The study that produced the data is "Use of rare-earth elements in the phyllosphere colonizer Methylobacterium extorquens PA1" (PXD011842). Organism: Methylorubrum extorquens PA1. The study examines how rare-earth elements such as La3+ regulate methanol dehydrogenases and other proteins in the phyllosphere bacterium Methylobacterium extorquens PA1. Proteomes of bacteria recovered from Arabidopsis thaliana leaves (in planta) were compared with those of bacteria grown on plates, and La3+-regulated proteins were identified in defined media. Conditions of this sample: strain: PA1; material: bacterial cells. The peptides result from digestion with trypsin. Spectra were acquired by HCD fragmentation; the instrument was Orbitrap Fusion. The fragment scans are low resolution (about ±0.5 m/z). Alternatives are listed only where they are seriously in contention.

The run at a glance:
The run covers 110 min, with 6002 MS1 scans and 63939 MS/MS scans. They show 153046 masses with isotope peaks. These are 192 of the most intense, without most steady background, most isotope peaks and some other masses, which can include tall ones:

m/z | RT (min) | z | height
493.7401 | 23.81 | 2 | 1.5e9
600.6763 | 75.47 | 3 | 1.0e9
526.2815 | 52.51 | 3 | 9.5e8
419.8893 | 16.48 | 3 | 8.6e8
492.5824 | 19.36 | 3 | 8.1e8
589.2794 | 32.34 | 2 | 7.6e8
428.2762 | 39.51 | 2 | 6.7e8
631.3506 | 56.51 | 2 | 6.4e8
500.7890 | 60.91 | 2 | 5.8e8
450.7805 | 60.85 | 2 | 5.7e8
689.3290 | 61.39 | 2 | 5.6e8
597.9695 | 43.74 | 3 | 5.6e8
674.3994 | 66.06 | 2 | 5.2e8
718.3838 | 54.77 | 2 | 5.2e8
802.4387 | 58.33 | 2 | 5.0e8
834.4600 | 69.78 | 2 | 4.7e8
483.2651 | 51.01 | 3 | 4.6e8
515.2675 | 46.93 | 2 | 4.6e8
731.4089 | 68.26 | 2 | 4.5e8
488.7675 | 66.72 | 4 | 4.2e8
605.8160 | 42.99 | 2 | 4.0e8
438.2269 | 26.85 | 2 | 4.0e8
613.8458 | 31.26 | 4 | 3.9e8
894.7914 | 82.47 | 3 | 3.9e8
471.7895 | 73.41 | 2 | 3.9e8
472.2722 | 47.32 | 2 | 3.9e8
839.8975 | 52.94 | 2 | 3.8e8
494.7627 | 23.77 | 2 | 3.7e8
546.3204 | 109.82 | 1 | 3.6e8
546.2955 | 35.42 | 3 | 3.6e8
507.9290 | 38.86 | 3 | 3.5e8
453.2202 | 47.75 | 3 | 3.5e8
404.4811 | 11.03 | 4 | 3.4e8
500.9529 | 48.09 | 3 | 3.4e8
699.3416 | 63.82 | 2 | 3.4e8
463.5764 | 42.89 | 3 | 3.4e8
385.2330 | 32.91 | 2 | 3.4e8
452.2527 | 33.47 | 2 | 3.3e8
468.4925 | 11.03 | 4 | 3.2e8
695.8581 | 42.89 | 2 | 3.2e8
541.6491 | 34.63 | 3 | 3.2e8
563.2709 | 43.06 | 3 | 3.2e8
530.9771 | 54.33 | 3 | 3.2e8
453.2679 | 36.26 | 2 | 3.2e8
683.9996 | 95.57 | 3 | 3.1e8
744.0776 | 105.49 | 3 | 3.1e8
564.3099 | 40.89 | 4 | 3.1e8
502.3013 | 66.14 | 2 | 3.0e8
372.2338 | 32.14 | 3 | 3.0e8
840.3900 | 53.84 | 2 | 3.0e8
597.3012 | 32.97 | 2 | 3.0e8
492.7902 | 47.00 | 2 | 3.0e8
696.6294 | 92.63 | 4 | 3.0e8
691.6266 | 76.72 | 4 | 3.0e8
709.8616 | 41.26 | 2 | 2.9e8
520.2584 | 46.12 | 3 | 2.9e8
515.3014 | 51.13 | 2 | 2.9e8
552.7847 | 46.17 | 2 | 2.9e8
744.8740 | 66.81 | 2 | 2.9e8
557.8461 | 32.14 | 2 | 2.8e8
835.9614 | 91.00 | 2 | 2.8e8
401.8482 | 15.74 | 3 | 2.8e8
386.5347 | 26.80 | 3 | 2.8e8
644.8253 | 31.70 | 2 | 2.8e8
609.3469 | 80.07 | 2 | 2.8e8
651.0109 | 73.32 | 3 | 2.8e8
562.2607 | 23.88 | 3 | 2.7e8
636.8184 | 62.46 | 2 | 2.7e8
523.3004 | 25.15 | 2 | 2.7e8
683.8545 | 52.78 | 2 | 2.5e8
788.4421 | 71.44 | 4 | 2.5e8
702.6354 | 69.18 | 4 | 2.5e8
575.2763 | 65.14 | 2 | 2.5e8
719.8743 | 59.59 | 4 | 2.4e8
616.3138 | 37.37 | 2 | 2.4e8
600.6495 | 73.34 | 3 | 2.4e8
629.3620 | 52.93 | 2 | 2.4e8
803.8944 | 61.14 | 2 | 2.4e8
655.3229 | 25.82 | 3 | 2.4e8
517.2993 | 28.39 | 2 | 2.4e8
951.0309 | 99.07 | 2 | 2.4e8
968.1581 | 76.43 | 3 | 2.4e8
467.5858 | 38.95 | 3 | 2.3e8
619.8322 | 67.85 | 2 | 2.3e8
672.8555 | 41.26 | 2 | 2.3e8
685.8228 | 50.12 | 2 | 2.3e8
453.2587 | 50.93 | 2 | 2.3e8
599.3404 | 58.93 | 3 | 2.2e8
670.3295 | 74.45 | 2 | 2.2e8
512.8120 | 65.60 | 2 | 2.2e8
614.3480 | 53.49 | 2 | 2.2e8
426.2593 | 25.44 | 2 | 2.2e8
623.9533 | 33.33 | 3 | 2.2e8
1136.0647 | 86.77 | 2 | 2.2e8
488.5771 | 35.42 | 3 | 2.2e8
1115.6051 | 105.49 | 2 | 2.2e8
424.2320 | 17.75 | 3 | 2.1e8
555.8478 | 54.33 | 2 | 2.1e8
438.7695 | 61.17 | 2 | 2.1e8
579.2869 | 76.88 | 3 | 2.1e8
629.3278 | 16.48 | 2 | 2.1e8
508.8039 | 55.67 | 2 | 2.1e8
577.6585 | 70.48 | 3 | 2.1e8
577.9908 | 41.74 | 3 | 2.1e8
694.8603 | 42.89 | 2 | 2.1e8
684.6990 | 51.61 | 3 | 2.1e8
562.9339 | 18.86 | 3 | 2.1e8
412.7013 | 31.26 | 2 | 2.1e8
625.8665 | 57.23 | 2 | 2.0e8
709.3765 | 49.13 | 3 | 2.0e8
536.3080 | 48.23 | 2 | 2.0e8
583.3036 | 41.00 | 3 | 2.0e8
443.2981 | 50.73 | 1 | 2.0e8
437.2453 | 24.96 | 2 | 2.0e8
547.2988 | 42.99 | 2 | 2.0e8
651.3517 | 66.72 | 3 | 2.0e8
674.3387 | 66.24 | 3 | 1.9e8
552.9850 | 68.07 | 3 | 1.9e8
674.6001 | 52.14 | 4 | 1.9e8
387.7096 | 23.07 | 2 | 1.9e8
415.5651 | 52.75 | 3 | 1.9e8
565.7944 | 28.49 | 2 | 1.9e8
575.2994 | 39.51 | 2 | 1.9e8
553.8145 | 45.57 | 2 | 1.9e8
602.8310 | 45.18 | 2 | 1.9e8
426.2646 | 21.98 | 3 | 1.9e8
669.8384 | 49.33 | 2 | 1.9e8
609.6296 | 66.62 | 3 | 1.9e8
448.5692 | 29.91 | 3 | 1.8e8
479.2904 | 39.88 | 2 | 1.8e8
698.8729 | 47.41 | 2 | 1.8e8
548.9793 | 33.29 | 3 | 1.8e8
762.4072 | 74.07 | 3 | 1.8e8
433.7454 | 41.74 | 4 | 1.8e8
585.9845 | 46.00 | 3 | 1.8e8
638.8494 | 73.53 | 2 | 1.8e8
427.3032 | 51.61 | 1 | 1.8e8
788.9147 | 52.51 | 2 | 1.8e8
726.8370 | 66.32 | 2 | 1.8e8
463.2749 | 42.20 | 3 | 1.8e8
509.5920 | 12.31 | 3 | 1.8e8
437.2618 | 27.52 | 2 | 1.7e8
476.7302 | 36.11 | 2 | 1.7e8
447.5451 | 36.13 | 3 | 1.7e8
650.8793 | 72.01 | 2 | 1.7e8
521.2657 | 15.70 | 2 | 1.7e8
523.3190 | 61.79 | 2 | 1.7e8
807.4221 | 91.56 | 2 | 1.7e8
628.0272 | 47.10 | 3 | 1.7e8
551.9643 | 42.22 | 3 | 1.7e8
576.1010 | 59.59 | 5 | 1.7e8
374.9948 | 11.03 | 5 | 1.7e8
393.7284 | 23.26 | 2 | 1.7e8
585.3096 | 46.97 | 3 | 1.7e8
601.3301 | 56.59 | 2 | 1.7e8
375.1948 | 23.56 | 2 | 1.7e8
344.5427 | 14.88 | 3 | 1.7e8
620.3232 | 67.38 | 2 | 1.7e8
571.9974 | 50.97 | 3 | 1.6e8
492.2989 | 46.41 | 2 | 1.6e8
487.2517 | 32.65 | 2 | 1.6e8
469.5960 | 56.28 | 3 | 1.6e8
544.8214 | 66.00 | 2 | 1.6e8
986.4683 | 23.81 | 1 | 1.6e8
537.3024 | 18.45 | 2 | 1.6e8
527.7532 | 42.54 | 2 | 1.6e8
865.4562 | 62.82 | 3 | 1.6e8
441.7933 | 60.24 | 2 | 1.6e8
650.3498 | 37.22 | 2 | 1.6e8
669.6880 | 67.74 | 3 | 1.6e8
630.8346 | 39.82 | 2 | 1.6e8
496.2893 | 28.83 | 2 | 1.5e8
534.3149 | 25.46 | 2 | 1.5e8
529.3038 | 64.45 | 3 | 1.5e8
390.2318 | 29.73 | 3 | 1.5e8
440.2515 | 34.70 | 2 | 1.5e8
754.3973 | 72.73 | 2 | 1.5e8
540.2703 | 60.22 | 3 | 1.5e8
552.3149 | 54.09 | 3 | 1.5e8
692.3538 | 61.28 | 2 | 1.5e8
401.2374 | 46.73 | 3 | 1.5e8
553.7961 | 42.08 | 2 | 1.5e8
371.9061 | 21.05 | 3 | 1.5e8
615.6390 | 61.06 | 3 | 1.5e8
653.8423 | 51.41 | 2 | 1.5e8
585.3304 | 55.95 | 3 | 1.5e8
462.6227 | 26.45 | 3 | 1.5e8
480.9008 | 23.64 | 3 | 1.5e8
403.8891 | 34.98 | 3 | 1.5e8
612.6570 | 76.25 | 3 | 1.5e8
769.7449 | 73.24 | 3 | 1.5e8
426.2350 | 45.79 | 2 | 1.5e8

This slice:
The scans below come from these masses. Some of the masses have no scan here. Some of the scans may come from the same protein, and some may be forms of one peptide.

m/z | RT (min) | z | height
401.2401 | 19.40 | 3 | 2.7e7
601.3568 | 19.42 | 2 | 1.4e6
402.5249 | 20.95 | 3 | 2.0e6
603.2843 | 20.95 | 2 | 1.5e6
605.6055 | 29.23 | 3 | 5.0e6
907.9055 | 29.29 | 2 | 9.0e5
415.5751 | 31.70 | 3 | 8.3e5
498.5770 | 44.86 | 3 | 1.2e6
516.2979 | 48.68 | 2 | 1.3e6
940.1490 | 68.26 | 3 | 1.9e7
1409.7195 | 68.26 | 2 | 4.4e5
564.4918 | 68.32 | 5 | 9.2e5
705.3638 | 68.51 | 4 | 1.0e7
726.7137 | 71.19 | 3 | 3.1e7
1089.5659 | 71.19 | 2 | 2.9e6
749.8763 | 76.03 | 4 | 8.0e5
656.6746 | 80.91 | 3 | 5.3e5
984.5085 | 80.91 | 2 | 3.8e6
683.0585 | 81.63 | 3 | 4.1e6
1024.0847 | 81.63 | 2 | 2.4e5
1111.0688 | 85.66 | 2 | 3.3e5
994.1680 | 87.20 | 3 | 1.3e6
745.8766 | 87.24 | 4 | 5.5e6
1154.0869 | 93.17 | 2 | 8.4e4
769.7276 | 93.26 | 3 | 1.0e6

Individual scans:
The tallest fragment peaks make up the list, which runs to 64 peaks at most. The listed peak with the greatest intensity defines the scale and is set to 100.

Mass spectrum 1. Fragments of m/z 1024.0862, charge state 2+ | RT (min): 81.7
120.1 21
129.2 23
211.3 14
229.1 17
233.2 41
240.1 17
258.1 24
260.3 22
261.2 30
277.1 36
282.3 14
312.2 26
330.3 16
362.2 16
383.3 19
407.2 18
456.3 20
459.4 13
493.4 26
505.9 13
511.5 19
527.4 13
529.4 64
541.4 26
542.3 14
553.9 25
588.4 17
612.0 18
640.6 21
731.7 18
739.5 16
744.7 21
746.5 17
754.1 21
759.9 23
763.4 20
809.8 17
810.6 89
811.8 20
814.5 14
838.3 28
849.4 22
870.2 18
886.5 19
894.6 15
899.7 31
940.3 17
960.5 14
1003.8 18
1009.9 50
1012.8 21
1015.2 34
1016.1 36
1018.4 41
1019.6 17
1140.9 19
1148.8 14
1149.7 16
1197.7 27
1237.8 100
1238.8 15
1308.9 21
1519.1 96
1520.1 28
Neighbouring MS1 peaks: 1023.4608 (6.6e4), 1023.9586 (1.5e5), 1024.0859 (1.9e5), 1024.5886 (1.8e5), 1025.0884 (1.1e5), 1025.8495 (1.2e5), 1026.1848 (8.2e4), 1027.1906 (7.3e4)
Annotation: 260.3 y2 +LK, 541.4 y5 +PAL, 899.7 y8 +PFN, 1012.8 y9 +L, 1140.9 y10 +Q, 1237.8 y11 +P, 1308.9 y12 +A, 1519.1 y14 +PL, 529.4 b5, 739.5 b7 +PL, 810.6 b8 +A, 1148.8 b11 +PQL, 754.1 b14^2 +PFN, 838.3 b16^2 +PA, 894.6 b17^2 +L, 129.2 y1-H2O, 511.5 b5-H2O, 1015.2 parent-H2O^2, 120.1 imm(F), 1238.8 y11 iso1, 1520.1 y14 iso1
Suggested sequence: KEEAAPLAPQLPFNPALLK
ID confidence: firm, 99%

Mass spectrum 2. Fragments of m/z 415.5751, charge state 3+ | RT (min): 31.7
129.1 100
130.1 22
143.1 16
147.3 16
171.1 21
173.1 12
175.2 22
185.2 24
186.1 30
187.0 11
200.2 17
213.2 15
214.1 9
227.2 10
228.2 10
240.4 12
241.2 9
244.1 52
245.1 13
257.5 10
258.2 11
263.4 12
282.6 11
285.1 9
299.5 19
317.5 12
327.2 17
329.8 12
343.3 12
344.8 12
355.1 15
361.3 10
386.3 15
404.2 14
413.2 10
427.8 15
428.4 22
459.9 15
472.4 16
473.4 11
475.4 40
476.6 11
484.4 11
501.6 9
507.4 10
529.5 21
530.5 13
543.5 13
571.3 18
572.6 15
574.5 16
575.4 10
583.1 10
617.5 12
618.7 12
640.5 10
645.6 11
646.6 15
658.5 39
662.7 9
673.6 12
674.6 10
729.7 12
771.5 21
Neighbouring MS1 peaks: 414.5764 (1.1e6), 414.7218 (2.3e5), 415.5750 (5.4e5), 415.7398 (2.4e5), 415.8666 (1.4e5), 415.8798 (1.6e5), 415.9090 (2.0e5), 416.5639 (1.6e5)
Annotation: 147.3 y1 +K, 244.1 y2 +P, 472.4 y4 +VE, 475.4 b4, 574.5 b5 +V, 645.6 b6 +A, 501.6 b9^2 +KVE, 129.1 b2^2 or y1-H2O
Suggested sequence: [Carbamyl]-GRFAVAKVEPK
ID confidence: fair, 80%

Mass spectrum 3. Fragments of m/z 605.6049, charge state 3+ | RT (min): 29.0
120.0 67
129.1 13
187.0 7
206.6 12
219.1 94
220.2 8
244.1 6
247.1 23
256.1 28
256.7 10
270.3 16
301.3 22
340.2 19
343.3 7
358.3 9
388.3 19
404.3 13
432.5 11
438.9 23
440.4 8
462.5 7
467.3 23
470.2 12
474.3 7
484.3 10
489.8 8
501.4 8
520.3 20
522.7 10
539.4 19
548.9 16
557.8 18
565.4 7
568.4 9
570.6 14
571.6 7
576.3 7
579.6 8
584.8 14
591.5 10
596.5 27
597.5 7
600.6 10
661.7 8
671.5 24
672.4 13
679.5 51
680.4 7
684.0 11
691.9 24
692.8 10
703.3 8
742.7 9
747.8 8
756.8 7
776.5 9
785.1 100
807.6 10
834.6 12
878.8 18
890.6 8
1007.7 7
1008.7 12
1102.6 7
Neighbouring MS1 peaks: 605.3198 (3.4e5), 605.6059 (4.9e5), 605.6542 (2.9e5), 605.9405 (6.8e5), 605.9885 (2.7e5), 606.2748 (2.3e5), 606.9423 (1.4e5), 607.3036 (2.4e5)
Annotation: 467.3 y3 +YER, 679.5 y5 +PD, 340.2 y5^2, 807.6 y6 +Q, 1007.7 y8 +EA, 568.4 y9^2 +K, 691.9 y11^2 +SC[Carbamidomethyl], 785.1 y13^2 +GE, 834.6 y14^2 +V, 247.1 b2 +FV, 520.3 b5 +GES, 1008.7 b9, 565.4 y4-NH3, 219.1 a2, 120.0 imm(F)
Suggested sequence: FVGESC[Carbamidomethyl]KEAQPDYER
ID confidence: firm, 99%

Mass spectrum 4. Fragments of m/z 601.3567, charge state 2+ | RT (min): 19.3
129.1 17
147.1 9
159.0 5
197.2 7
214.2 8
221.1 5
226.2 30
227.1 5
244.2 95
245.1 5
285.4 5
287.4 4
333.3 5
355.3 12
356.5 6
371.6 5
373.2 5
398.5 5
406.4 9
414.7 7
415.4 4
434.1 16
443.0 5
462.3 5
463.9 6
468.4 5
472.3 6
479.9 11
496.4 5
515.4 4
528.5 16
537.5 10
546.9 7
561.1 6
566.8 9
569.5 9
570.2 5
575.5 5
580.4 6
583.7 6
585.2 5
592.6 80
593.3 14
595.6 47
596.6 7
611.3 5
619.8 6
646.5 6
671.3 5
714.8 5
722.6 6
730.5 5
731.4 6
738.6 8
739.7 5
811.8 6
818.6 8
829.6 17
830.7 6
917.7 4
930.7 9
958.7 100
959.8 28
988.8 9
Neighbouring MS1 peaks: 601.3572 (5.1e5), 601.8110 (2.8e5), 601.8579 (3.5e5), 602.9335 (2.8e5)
Annotation: 147.1 y1 +K, 244.2 y2 +P, 373.2 y3 +E, 472.3 y4 +V, 988.8 y9, 214.2 b2 +GR, 730.5 b7, 829.6 b8 +V, 958.7 b9 +E, 479.9 b9^2, 528.5 b10^2 +P, 129.1 y1-H2O, 226.2 y2-H2O, 355.3 y3-H2O, 197.2 b2-NH3, 415.4 b4-NH3, 333.3 a3, 592.6 parent-H2O^2, 593.3 parent-NH3^2, 830.7 b8 iso1, 959.8 b9 iso1
Suggested sequence: GRFAVAKVEPK
ID confidence: firm, 99%

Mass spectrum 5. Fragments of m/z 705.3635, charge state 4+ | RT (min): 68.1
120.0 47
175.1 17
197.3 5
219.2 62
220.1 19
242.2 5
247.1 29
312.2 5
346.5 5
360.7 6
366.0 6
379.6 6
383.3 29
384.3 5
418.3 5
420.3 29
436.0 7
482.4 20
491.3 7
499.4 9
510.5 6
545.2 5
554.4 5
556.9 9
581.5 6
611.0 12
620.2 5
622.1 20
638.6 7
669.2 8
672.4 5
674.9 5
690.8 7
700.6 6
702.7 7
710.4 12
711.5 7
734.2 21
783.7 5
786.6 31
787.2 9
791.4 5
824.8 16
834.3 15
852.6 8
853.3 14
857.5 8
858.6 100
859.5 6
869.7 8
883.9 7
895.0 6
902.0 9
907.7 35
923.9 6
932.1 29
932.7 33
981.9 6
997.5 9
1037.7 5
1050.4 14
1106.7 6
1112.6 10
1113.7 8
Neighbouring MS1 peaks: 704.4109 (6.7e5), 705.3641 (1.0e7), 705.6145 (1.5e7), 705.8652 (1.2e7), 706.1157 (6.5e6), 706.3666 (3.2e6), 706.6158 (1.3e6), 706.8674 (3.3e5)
Annotation: 175.1 y1 +R, 312.2 y2 +H, 383.3 y3 +A, 482.4 y4 +V, 581.5 y5 +V, 997.5 y8 +QC[Carbamidomethyl]Q, 499.4 y8^2, 1112.6 y9 +D, 556.9 y9^2, 734.2 y12^2 +LQI, 783.7 y13^2 +V, 834.3 y14^2 +T, 932.1 y16^2 +PV, 622.1 y16^3, 1050.4 y18^2 +HV, 786.6 y21^3 +AGE, 858.6 y23^3 +TD, 247.1 b2 +VF, 857.5 b8, 219.2 a2, 120.0 imm(F), 384.3 y3 iso1, 1113.7 y9 iso1
Suggested sequence: VFTDAGEHVPVTVLQIDQC[Carbamidomethyl]QVVAHR
ID confidence: firm, 99%

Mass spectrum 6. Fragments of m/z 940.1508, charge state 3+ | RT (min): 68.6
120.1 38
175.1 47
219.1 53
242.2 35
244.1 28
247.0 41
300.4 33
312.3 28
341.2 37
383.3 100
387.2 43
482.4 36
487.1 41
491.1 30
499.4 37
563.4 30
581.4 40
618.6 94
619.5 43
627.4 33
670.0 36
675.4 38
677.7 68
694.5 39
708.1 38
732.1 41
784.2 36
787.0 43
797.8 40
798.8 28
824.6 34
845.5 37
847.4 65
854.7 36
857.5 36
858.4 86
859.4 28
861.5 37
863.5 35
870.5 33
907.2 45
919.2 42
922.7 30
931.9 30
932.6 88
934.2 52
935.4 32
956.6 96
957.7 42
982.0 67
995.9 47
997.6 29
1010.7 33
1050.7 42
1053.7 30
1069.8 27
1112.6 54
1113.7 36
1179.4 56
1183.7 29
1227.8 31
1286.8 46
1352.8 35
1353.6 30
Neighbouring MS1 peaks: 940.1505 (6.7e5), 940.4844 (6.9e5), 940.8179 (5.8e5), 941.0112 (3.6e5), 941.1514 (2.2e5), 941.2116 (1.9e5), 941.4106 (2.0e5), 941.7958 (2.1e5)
The same neutral mass as scan 5, at another charge. The peaks in common include that scan's y2, y3, y4, y5, y8, y9, y16^2 and y23^3.
Annotation: 175.1 y1 +R, 312.3 y2 +H, 383.3 y3 +A, 482.4 y4 +V, 581.4 y5 +V, 997.6 y8 +QC[Carbamidomethyl]Q, 1112.6 y9 +D, 931.9 y16^2, 1286.8 y23^2, 858.4 y23^3, 857.5 b8, 956.6 b9 +V, 1053.7 b10 +P, 627.4 b12^2 +VT, 1352.8 b13 +V, 797.8 b15^2 +LQ, 219.1 a2, 563.4 y5-H2O or a6, 934.2 parent-H2O^3, 120.1 imm(F), 957.7 b9 iso1, 1113.7 y9 iso1
Suggested sequence: VFTDAGEHVPVTVLQIDQC[Carbamidomethyl]QVVAHR
ID confidence: firm, 99%

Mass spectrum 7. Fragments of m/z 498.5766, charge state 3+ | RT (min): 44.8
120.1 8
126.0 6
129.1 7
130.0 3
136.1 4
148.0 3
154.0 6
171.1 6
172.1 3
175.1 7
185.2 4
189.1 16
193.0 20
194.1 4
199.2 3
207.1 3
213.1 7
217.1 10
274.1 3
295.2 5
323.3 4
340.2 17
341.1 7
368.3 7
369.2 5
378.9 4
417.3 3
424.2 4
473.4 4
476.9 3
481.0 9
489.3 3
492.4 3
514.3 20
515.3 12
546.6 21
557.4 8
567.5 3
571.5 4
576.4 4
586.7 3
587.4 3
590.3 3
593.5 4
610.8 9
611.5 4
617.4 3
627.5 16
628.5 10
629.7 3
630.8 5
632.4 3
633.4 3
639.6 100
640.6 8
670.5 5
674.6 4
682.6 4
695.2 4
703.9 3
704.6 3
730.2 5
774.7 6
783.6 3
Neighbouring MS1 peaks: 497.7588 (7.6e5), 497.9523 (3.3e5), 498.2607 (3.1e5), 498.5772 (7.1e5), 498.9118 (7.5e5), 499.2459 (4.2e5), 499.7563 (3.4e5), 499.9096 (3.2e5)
Annotation: 175.1 y1 +R, 590.3 y5, 481.0 y8^2 +LRT, 546.6 y9^2 +M, 610.8 y10^2 +E, 639.6 y11^2 +G, 217.1 b2 +SE, 274.1 b3 +G, 189.1 a2, 120.1 imm(F)
Suggested sequence: SEGEMLRTPNFGR
ID confidence: firm, 99%

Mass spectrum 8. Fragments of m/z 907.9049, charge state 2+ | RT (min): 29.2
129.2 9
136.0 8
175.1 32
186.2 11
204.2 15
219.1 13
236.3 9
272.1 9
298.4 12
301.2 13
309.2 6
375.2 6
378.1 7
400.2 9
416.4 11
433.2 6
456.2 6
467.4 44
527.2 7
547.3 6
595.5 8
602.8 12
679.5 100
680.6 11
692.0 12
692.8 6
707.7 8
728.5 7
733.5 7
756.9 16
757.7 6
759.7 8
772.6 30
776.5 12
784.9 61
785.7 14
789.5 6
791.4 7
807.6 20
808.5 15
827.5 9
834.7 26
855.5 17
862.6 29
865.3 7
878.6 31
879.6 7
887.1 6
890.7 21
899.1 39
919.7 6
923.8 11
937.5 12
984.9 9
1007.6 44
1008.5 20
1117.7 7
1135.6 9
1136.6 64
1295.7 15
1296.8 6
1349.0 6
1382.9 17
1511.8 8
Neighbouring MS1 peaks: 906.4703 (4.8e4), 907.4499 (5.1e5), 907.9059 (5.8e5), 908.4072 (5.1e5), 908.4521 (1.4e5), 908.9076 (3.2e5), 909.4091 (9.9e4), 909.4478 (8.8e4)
Same neutral mass as scan 3, in a different charge state and at about the same time. Recurring here: scan 3's y3, y5, y6, y8, y11^2, y13^2 and y14^2.
Annotation: 175.1 y1 +R, 467.4 y3 +YE, 679.5 y5 +PD, 807.6 y6 +Q, 878.6 y7 +A, 1007.6 y8 +E, 1135.6 y9 +K, 1295.7 y10 +C[Carbamidomethyl], 1382.9 y11 +S, 692.0 y11^2, 784.9 y13^2 +GE, 834.7 y14^2 +V, 433.2 b4, 937.5 b8, 1136.6 b10 +AQ, 1349.0 b12 +PD, 789.5 y6-H2O, 1117.7 y9-H2O, 791.4 b7-NH3, 919.7 b8-H2O, 219.1 a2, 1511.8 y12 or b13, 899.1 parent-H2O^2, 136.0 imm(Y), 879.6 y7 iso1, 1296.8 y10 iso1
Suggested sequence: FVGESC[Carbamidomethyl]KEAQPDYER
ID confidence: firm, 99%

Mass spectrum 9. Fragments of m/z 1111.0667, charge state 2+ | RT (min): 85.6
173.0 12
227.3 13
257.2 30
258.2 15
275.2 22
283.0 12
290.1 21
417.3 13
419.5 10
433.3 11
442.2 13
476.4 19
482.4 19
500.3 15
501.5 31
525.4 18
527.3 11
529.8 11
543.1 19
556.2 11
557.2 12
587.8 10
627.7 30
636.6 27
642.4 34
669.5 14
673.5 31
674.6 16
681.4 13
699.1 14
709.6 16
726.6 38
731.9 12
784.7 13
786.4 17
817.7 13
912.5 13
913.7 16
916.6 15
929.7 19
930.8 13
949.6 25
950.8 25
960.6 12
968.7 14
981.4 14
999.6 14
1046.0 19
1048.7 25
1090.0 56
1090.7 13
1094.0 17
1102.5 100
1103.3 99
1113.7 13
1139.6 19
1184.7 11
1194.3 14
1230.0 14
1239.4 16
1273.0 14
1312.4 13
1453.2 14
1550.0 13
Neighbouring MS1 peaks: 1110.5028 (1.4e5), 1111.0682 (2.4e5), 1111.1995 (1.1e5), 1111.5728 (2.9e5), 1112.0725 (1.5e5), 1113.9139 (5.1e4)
Annotation: 275.2 y2 +QK, 501.5 y4 +LI, 673.5 y6 +GD, 786.4 y7 +I, 949.6 y8 +Y, 1048.7 y9 +V, 476.4 b4, 257.2 y2-H2O, 1102.5 parent-H2O^2, 674.6 y6 iso1
Suggested sequence: [Carbamyl]-SANC[Carbamidomethyl]LKNDNIVYIGDLIQK
ID confidence: speculative, 35%

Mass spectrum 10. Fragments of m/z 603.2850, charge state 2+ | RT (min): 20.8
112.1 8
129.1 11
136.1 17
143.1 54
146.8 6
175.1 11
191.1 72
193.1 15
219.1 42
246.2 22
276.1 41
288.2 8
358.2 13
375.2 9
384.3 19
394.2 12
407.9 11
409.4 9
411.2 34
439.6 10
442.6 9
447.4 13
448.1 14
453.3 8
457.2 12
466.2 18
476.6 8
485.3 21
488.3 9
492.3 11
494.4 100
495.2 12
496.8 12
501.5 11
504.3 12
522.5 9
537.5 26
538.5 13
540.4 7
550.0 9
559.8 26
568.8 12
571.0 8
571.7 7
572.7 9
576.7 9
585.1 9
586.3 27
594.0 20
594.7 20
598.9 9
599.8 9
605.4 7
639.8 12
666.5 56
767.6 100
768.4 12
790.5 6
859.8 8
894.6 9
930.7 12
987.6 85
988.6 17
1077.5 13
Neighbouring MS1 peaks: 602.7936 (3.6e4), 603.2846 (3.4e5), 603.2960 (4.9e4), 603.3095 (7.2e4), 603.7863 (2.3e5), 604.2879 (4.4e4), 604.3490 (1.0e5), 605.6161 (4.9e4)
Annotation: 537.5 y4, 666.5 y5 +E, 767.6 y6 +T, 384.3 y6^2, 930.7 y7 +Y, 987.6 y8 +G, 494.4 y8^2, 219.1 b2 +SM, 276.1 b3 +G, 540.4 b5 +YT, 129.1 y1-H2O, 191.1 a2, 411.2 a4, 466.2 y3 or y7^2, 594.7 parent-H2O^2, 136.1 imm(Y), 768.4 y6 iso1, 988.6 y8 iso1
Suggested sequence: SMGYTEAYRK
ID confidence: firm, 99%

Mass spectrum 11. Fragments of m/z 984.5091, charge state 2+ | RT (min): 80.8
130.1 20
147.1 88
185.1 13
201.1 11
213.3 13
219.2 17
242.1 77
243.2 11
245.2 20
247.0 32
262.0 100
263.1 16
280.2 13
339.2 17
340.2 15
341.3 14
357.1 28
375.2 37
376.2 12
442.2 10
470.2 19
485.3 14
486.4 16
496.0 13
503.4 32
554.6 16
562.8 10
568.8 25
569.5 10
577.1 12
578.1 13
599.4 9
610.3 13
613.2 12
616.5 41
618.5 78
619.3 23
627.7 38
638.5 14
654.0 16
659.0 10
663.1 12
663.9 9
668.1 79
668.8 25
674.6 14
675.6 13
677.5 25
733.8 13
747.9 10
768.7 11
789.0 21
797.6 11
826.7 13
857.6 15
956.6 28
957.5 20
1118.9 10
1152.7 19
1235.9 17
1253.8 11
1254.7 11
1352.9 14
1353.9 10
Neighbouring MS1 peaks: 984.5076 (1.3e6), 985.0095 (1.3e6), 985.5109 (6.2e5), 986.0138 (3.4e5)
Relative to scan 5, this peptide measures about 850.42 Da lighter. Recurring here: scan 5's b2 and b8. Shifted by that mass: that scan's y8 to 147.1 (y1 here), y9 to 262.0 (y2 here).
Annotation: 147.1 y1 +Q, 262.0 y2 +D, 375.2 y3 +I, 503.4 y4 +Q, 616.5 y5 +L, 247.0 b2 +VF, 857.6 b8, 956.6 b9 +V, 1152.7 b11 +PV, 1253.8 b12 +T, 627.7 b12^2, 1352.9 b13 +V, 797.6 b15^2 +LQ, 130.1 y1-NH3, 245.2 y2-NH3, 485.3 y4-H2O, 486.4 y4-NH3, 599.4 y5-NH3, 219.2 a2, 376.2 y3 iso1, 957.5 b9 iso1, 1254.7 b12 iso1, 1353.9 b13 iso1
Suggested sequence: VFTDAGEHVPVTVLQIDQ
ID confidence: firm, 99%

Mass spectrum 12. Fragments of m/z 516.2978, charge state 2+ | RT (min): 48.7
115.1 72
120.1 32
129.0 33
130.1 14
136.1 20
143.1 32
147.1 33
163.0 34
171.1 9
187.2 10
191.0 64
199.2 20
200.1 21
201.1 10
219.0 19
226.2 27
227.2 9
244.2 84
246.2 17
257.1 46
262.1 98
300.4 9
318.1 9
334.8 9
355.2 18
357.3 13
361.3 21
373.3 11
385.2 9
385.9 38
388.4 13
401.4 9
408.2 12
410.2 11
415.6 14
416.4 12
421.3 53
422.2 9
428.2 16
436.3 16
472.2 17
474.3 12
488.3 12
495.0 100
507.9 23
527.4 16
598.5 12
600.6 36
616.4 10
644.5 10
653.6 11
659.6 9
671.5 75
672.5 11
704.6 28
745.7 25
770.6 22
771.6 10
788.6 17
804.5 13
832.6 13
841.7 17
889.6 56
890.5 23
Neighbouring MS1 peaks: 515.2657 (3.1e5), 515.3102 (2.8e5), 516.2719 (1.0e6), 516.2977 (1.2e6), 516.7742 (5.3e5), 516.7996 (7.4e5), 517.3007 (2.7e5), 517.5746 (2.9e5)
Compared with scan 4, the neutral mass is about 170.12 Da lighter. Recurring here: scan 4's y1, y2, y3 and y4. Shifted by that mass: scan 4's b8 to 659.6 (b6 here), b9 to 788.6 (b7 here).
Annotation: 147.1 y1 +K, 244.2 y2 +P, 373.3 y3 +E, 472.2 y4 +V, 600.6 y5 +K, 671.5 y6 +A, 770.6 y7 +V, 385.9 y7^2, 841.7 y8 +A, 421.3 y8^2, 191.0 b1 +[Carbamyl]-F, 262.1 b2 +A, 361.3 b3 +V, 659.6 b6 +AKV, 788.6 b7 +E, 129.0 y1-H2O, 226.2 y2-H2O, 163.0 a1, 120.1 imm(F), 672.5 y6 iso1, 771.6 y7 iso1
Suggested sequence: [Carbamyl]-FAVAKVEPK
ID confidence: good, 90%

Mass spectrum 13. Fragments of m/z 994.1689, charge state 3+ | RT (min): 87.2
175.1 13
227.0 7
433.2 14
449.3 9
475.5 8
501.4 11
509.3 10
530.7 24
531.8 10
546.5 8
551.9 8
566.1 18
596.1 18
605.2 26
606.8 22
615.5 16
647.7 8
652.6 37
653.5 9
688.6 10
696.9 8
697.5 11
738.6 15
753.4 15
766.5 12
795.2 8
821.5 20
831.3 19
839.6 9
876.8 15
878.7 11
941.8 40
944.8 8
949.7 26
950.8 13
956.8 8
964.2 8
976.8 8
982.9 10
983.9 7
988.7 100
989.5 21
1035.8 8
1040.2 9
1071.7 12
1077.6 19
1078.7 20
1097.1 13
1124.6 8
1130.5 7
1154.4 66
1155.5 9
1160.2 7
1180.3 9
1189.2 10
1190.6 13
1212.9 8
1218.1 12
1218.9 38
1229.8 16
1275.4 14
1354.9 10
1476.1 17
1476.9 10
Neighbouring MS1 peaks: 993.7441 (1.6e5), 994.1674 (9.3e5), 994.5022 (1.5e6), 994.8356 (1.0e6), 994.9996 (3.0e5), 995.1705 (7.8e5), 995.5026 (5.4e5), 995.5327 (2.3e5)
Annotation: 175.1 y1 +R, 821.5 y7, 949.7 y8 +K, 475.5 y8^2, 1077.6 y9 +Q, 1190.6 y10 +I, 596.1 y10^2, 652.6 y11^2 +L, 738.6 y13^2 +GD, 795.2 y14^2 +I, 876.8 y15^2 +Y, 982.9 y17^2 +IV, 1097.1 y19^2 +DN, 1154.4 y20^2 +N, 1218.1 y21^2 +K, 1354.9 y23^2 +C[Carbamidomethyl]L, 941.8 y24^3 +N, 433.2 b4, 546.5 b5 +L, 509.3 b9^2, 1130.5 b10 +I, 566.1 b10^2, 1229.8 b11 +V, 615.5 b11^2, 696.9 b12^2 +Y, 753.4 b13^2 +I, 839.6 b15^2 +GD, 1071.7 b19-H2O^2, 950.8 y8 iso1
Suggested sequence: SANC[Carbamidomethyl]LKNDNIVYIGDLIQKSEGEMLR
ID confidence: firm, 99%

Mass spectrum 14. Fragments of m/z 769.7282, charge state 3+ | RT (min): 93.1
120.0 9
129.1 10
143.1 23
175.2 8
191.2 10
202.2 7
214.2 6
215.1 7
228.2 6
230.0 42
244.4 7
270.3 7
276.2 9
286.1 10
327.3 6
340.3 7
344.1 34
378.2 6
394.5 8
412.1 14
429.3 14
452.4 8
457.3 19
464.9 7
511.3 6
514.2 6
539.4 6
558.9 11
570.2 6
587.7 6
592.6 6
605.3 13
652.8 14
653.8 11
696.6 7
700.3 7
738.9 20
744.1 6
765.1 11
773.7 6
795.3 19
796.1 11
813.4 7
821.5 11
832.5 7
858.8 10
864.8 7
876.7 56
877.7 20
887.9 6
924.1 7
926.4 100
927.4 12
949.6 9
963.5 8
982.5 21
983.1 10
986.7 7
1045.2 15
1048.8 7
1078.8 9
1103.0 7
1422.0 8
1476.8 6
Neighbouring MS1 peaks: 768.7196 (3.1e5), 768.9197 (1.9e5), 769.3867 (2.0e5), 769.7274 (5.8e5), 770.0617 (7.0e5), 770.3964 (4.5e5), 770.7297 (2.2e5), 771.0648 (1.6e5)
Relative to scan 13, the neutral mass is about 673.32 Da lighter. Shared peaks include scan 13's y1, y7, y8, y11^2, y14^2, y15^2 and y17^2. Moved by the same mass: scan 13's b10 to 457.3 (b4 here).
Annotation: 175.2 y1 +R, 605.3 y5, 821.5 y7 +SE, 949.6 y8 +K, 539.4 y9^2 +Q, 652.8 y11^2 +LI, 795.3 y14^2 +IGD, 876.7 y15^2 +Y, 926.4 y16^2 +V, 982.5 y17^2 +I, 230.0 b2 +ND, 344.1 b3 +N, 457.3 b4 +I, 832.5 b7 +VYI, 744.1 b13^2, 270.3 y2-H2O, 202.2 a2, 429.3 a4 or y11-H2O^3
Suggested sequence: NDNIVYIGDLIQKSEGEMLR
ID confidence: firm, 99%

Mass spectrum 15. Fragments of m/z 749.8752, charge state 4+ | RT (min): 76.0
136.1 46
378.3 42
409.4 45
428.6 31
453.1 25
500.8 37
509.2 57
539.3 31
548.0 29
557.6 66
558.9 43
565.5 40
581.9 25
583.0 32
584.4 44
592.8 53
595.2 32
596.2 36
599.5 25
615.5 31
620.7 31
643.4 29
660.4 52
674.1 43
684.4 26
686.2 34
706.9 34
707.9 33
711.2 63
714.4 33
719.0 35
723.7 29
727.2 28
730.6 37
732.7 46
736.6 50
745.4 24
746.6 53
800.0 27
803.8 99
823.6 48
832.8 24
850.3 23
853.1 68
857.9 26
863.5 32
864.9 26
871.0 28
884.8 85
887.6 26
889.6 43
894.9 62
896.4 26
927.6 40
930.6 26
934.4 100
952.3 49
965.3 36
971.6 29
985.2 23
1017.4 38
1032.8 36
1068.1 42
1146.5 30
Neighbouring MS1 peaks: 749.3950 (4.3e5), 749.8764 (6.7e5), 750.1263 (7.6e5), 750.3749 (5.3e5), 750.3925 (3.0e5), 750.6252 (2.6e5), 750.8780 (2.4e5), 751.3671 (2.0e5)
Compared with scan 13, the neutral mass is about 15.99 Da heavier. Recurring here: that scan's b9^2 and b11^2. Moved by the same mass, divided by the ion's charge: that scan's y8 to 965.3, y13^2 to 746.6, y15^2 to 884.8.
Annotation: 965.3 y8, 746.6 y13^2, 884.8 y15^2 +YI, 934.4 y16^2 +V, 1017.4 b9, 509.2 b9^2, 615.5 b11^2 +IV, 896.4 b16^2, 952.3 b17^2 +I, 745.4 parent-H2O^4, 136.1 imm(Y)
Suggested sequence: SANC[Carbamidomethyl]LKNDNIVYIGDLIQKSEGEM[Oxidation]LR
ID confidence: good, 90%

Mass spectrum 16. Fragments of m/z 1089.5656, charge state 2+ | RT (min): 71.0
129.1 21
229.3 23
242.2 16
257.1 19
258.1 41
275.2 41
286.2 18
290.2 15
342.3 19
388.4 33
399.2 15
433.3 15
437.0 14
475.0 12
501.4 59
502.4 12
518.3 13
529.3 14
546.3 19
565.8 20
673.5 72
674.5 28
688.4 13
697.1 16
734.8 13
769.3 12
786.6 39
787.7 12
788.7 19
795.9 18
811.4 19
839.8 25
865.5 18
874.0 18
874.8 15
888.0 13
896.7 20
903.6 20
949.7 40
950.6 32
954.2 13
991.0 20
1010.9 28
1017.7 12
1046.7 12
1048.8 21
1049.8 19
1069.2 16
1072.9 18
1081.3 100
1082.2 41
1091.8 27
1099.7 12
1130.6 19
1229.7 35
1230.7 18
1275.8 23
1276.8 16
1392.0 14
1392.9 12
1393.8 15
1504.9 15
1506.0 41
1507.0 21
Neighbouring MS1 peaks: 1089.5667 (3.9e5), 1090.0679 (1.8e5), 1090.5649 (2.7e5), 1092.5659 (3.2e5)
Against scan 13, the neutral mass is about 802.37 Da lighter. Shared peaks include scan 13's b4, b5, b10, b11 and b12^2. Shifted by that mass: that scan's y9 to 275.2 (y2 here), y10 to 388.4 (y3 here).
Annotation: 275.2 y2 +QK, 388.4 y3 +I, 501.4 y4 +L, 673.5 y6 +GD, 786.6 y7 +I, 949.7 y8 +Y, 1048.8 y9 +V, 1275.8 y11 +NI, 1504.9 y13 +ND, 1010.9 y17^2, 433.3 b4, 546.3 b5 +L, 788.7 b7 +KN, 903.6 b8 +D, 1017.7 b9 +N, 1130.6 b10 +I, 1229.7 b11 +V, 697.1 b12^2 +Y, 1506.0 b13 +I, 529.3 b5-NH3, 518.3 a5, 502.4 y4 iso1, 787.7 y7 iso1, 1230.7 b11 iso1, 1276.8 y11 iso1, 1507.0 b13 iso1
Suggested sequence: SANC[Carbamidomethyl]LKNDNIVYIGDLIQK
ID confidence: firm, 99%

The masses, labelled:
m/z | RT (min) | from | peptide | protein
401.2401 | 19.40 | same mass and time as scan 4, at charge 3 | GRFAVAKVEPK | rplC
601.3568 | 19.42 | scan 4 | GRFAVAKVEPK | rplC
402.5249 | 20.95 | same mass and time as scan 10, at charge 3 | SMGYTEAYRK | Uncharacterized protein (A0AAX3WIG8)
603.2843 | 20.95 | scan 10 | SMGYTEAYRK | Uncharacterized protein (A0AAX3WIG8)
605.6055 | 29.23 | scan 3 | FVGESC[Carbamidomethyl]KEAQPDYER | Uncharacterized protein (A0AAX3WIG8)
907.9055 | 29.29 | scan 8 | FVGESC[Carbamidomethyl]KEAQPDYER | Uncharacterized protein (A0AAX3WIG8)
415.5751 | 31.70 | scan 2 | [Carbamyl]-GRFAVAKVEPK (uncertain) | rplC, if the peptide is right
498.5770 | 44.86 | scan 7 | SEGEMLRTPNFGR | rpoA
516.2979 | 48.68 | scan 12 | [Carbamyl]-FAVAKVEPK | rplC
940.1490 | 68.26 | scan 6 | VFTDAGEHVPVTVLQIDQC[Carbamidomethyl]QVVAHR | rplC
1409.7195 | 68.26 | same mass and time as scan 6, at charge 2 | VFTDAGEHVPVTVLQIDQC[Carbamidomethyl]QVVAHR | rplC
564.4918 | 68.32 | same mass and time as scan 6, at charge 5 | VFTDAGEHVPVTVLQIDQC[Carbamidomethyl]QVVAHR | rplC
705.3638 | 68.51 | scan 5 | VFTDAGEHVPVTVLQIDQC[Carbamidomethyl]QVVAHR | rplC
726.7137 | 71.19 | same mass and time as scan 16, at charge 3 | SANC[Carbamidomethyl]LKNDNIVYIGDLIQK | rpoA
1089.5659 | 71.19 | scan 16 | SANC[Carbamidomethyl]LKNDNIVYIGDLIQK | rpoA
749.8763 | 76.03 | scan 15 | SANC[Carbamidomethyl]LKNDNIVYIGDLIQKSEGEM[Oxidation]LR | rpoA
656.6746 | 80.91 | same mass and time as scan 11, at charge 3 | VFTDAGEHVPVTVLQIDQ | rplC
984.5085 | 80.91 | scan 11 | VFTDAGEHVPVTVLQIDQ | rplC
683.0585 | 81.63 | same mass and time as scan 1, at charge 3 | KEEAAPLAPQLPFNPALLK | rpoA
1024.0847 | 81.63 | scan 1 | KEEAAPLAPQLPFNPALLK | rpoA
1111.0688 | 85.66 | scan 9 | [Carbamyl]-SANC[Carbamidomethyl]LKNDNIVYIGDLIQK (only a guess) | rpoA, if the peptide is right
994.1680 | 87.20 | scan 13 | SANC[Carbamidomethyl]LKNDNIVYIGDLIQKSEGEMLR | rpoA
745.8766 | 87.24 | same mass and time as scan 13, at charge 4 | SANC[Carbamidomethyl]LKNDNIVYIGDLIQKSEGEMLR | rpoA
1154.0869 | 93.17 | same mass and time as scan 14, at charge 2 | NDNIVYIGDLIQKSEGEMLR | rpoA
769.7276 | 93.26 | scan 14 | NDNIVYIGDLIQKSEGEMLR | rpoA

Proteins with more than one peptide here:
- Scans 1, 7, 13, 14, 15 and 16: 5 peptides of DNA-directed RNA polymerase subunit alpha (rpoA, B7L0S5, Methylorubrum extorquens). These scans cover residues 239-257 and 268-299 of its 339 residues. Scan 9 may belong here too.
- Scans 3, 8 and 10: 2 peptides of Uncharacterized protein (KEC54_02065, A0AAX3WIG8, Methylorubrum extorquens). These scans cover residues 73-87 and 111-120 of its 149 residues.
- Scans 4, 5, 6, 11 and 12: 4 peptides of Large ribosomal subunit protein uL3 (rplC, A9W4Q1, Methylorubrum extorquens). These scans cover residues 15-39 and 67-77 of its 246 residues. Scan 2 may belong here too.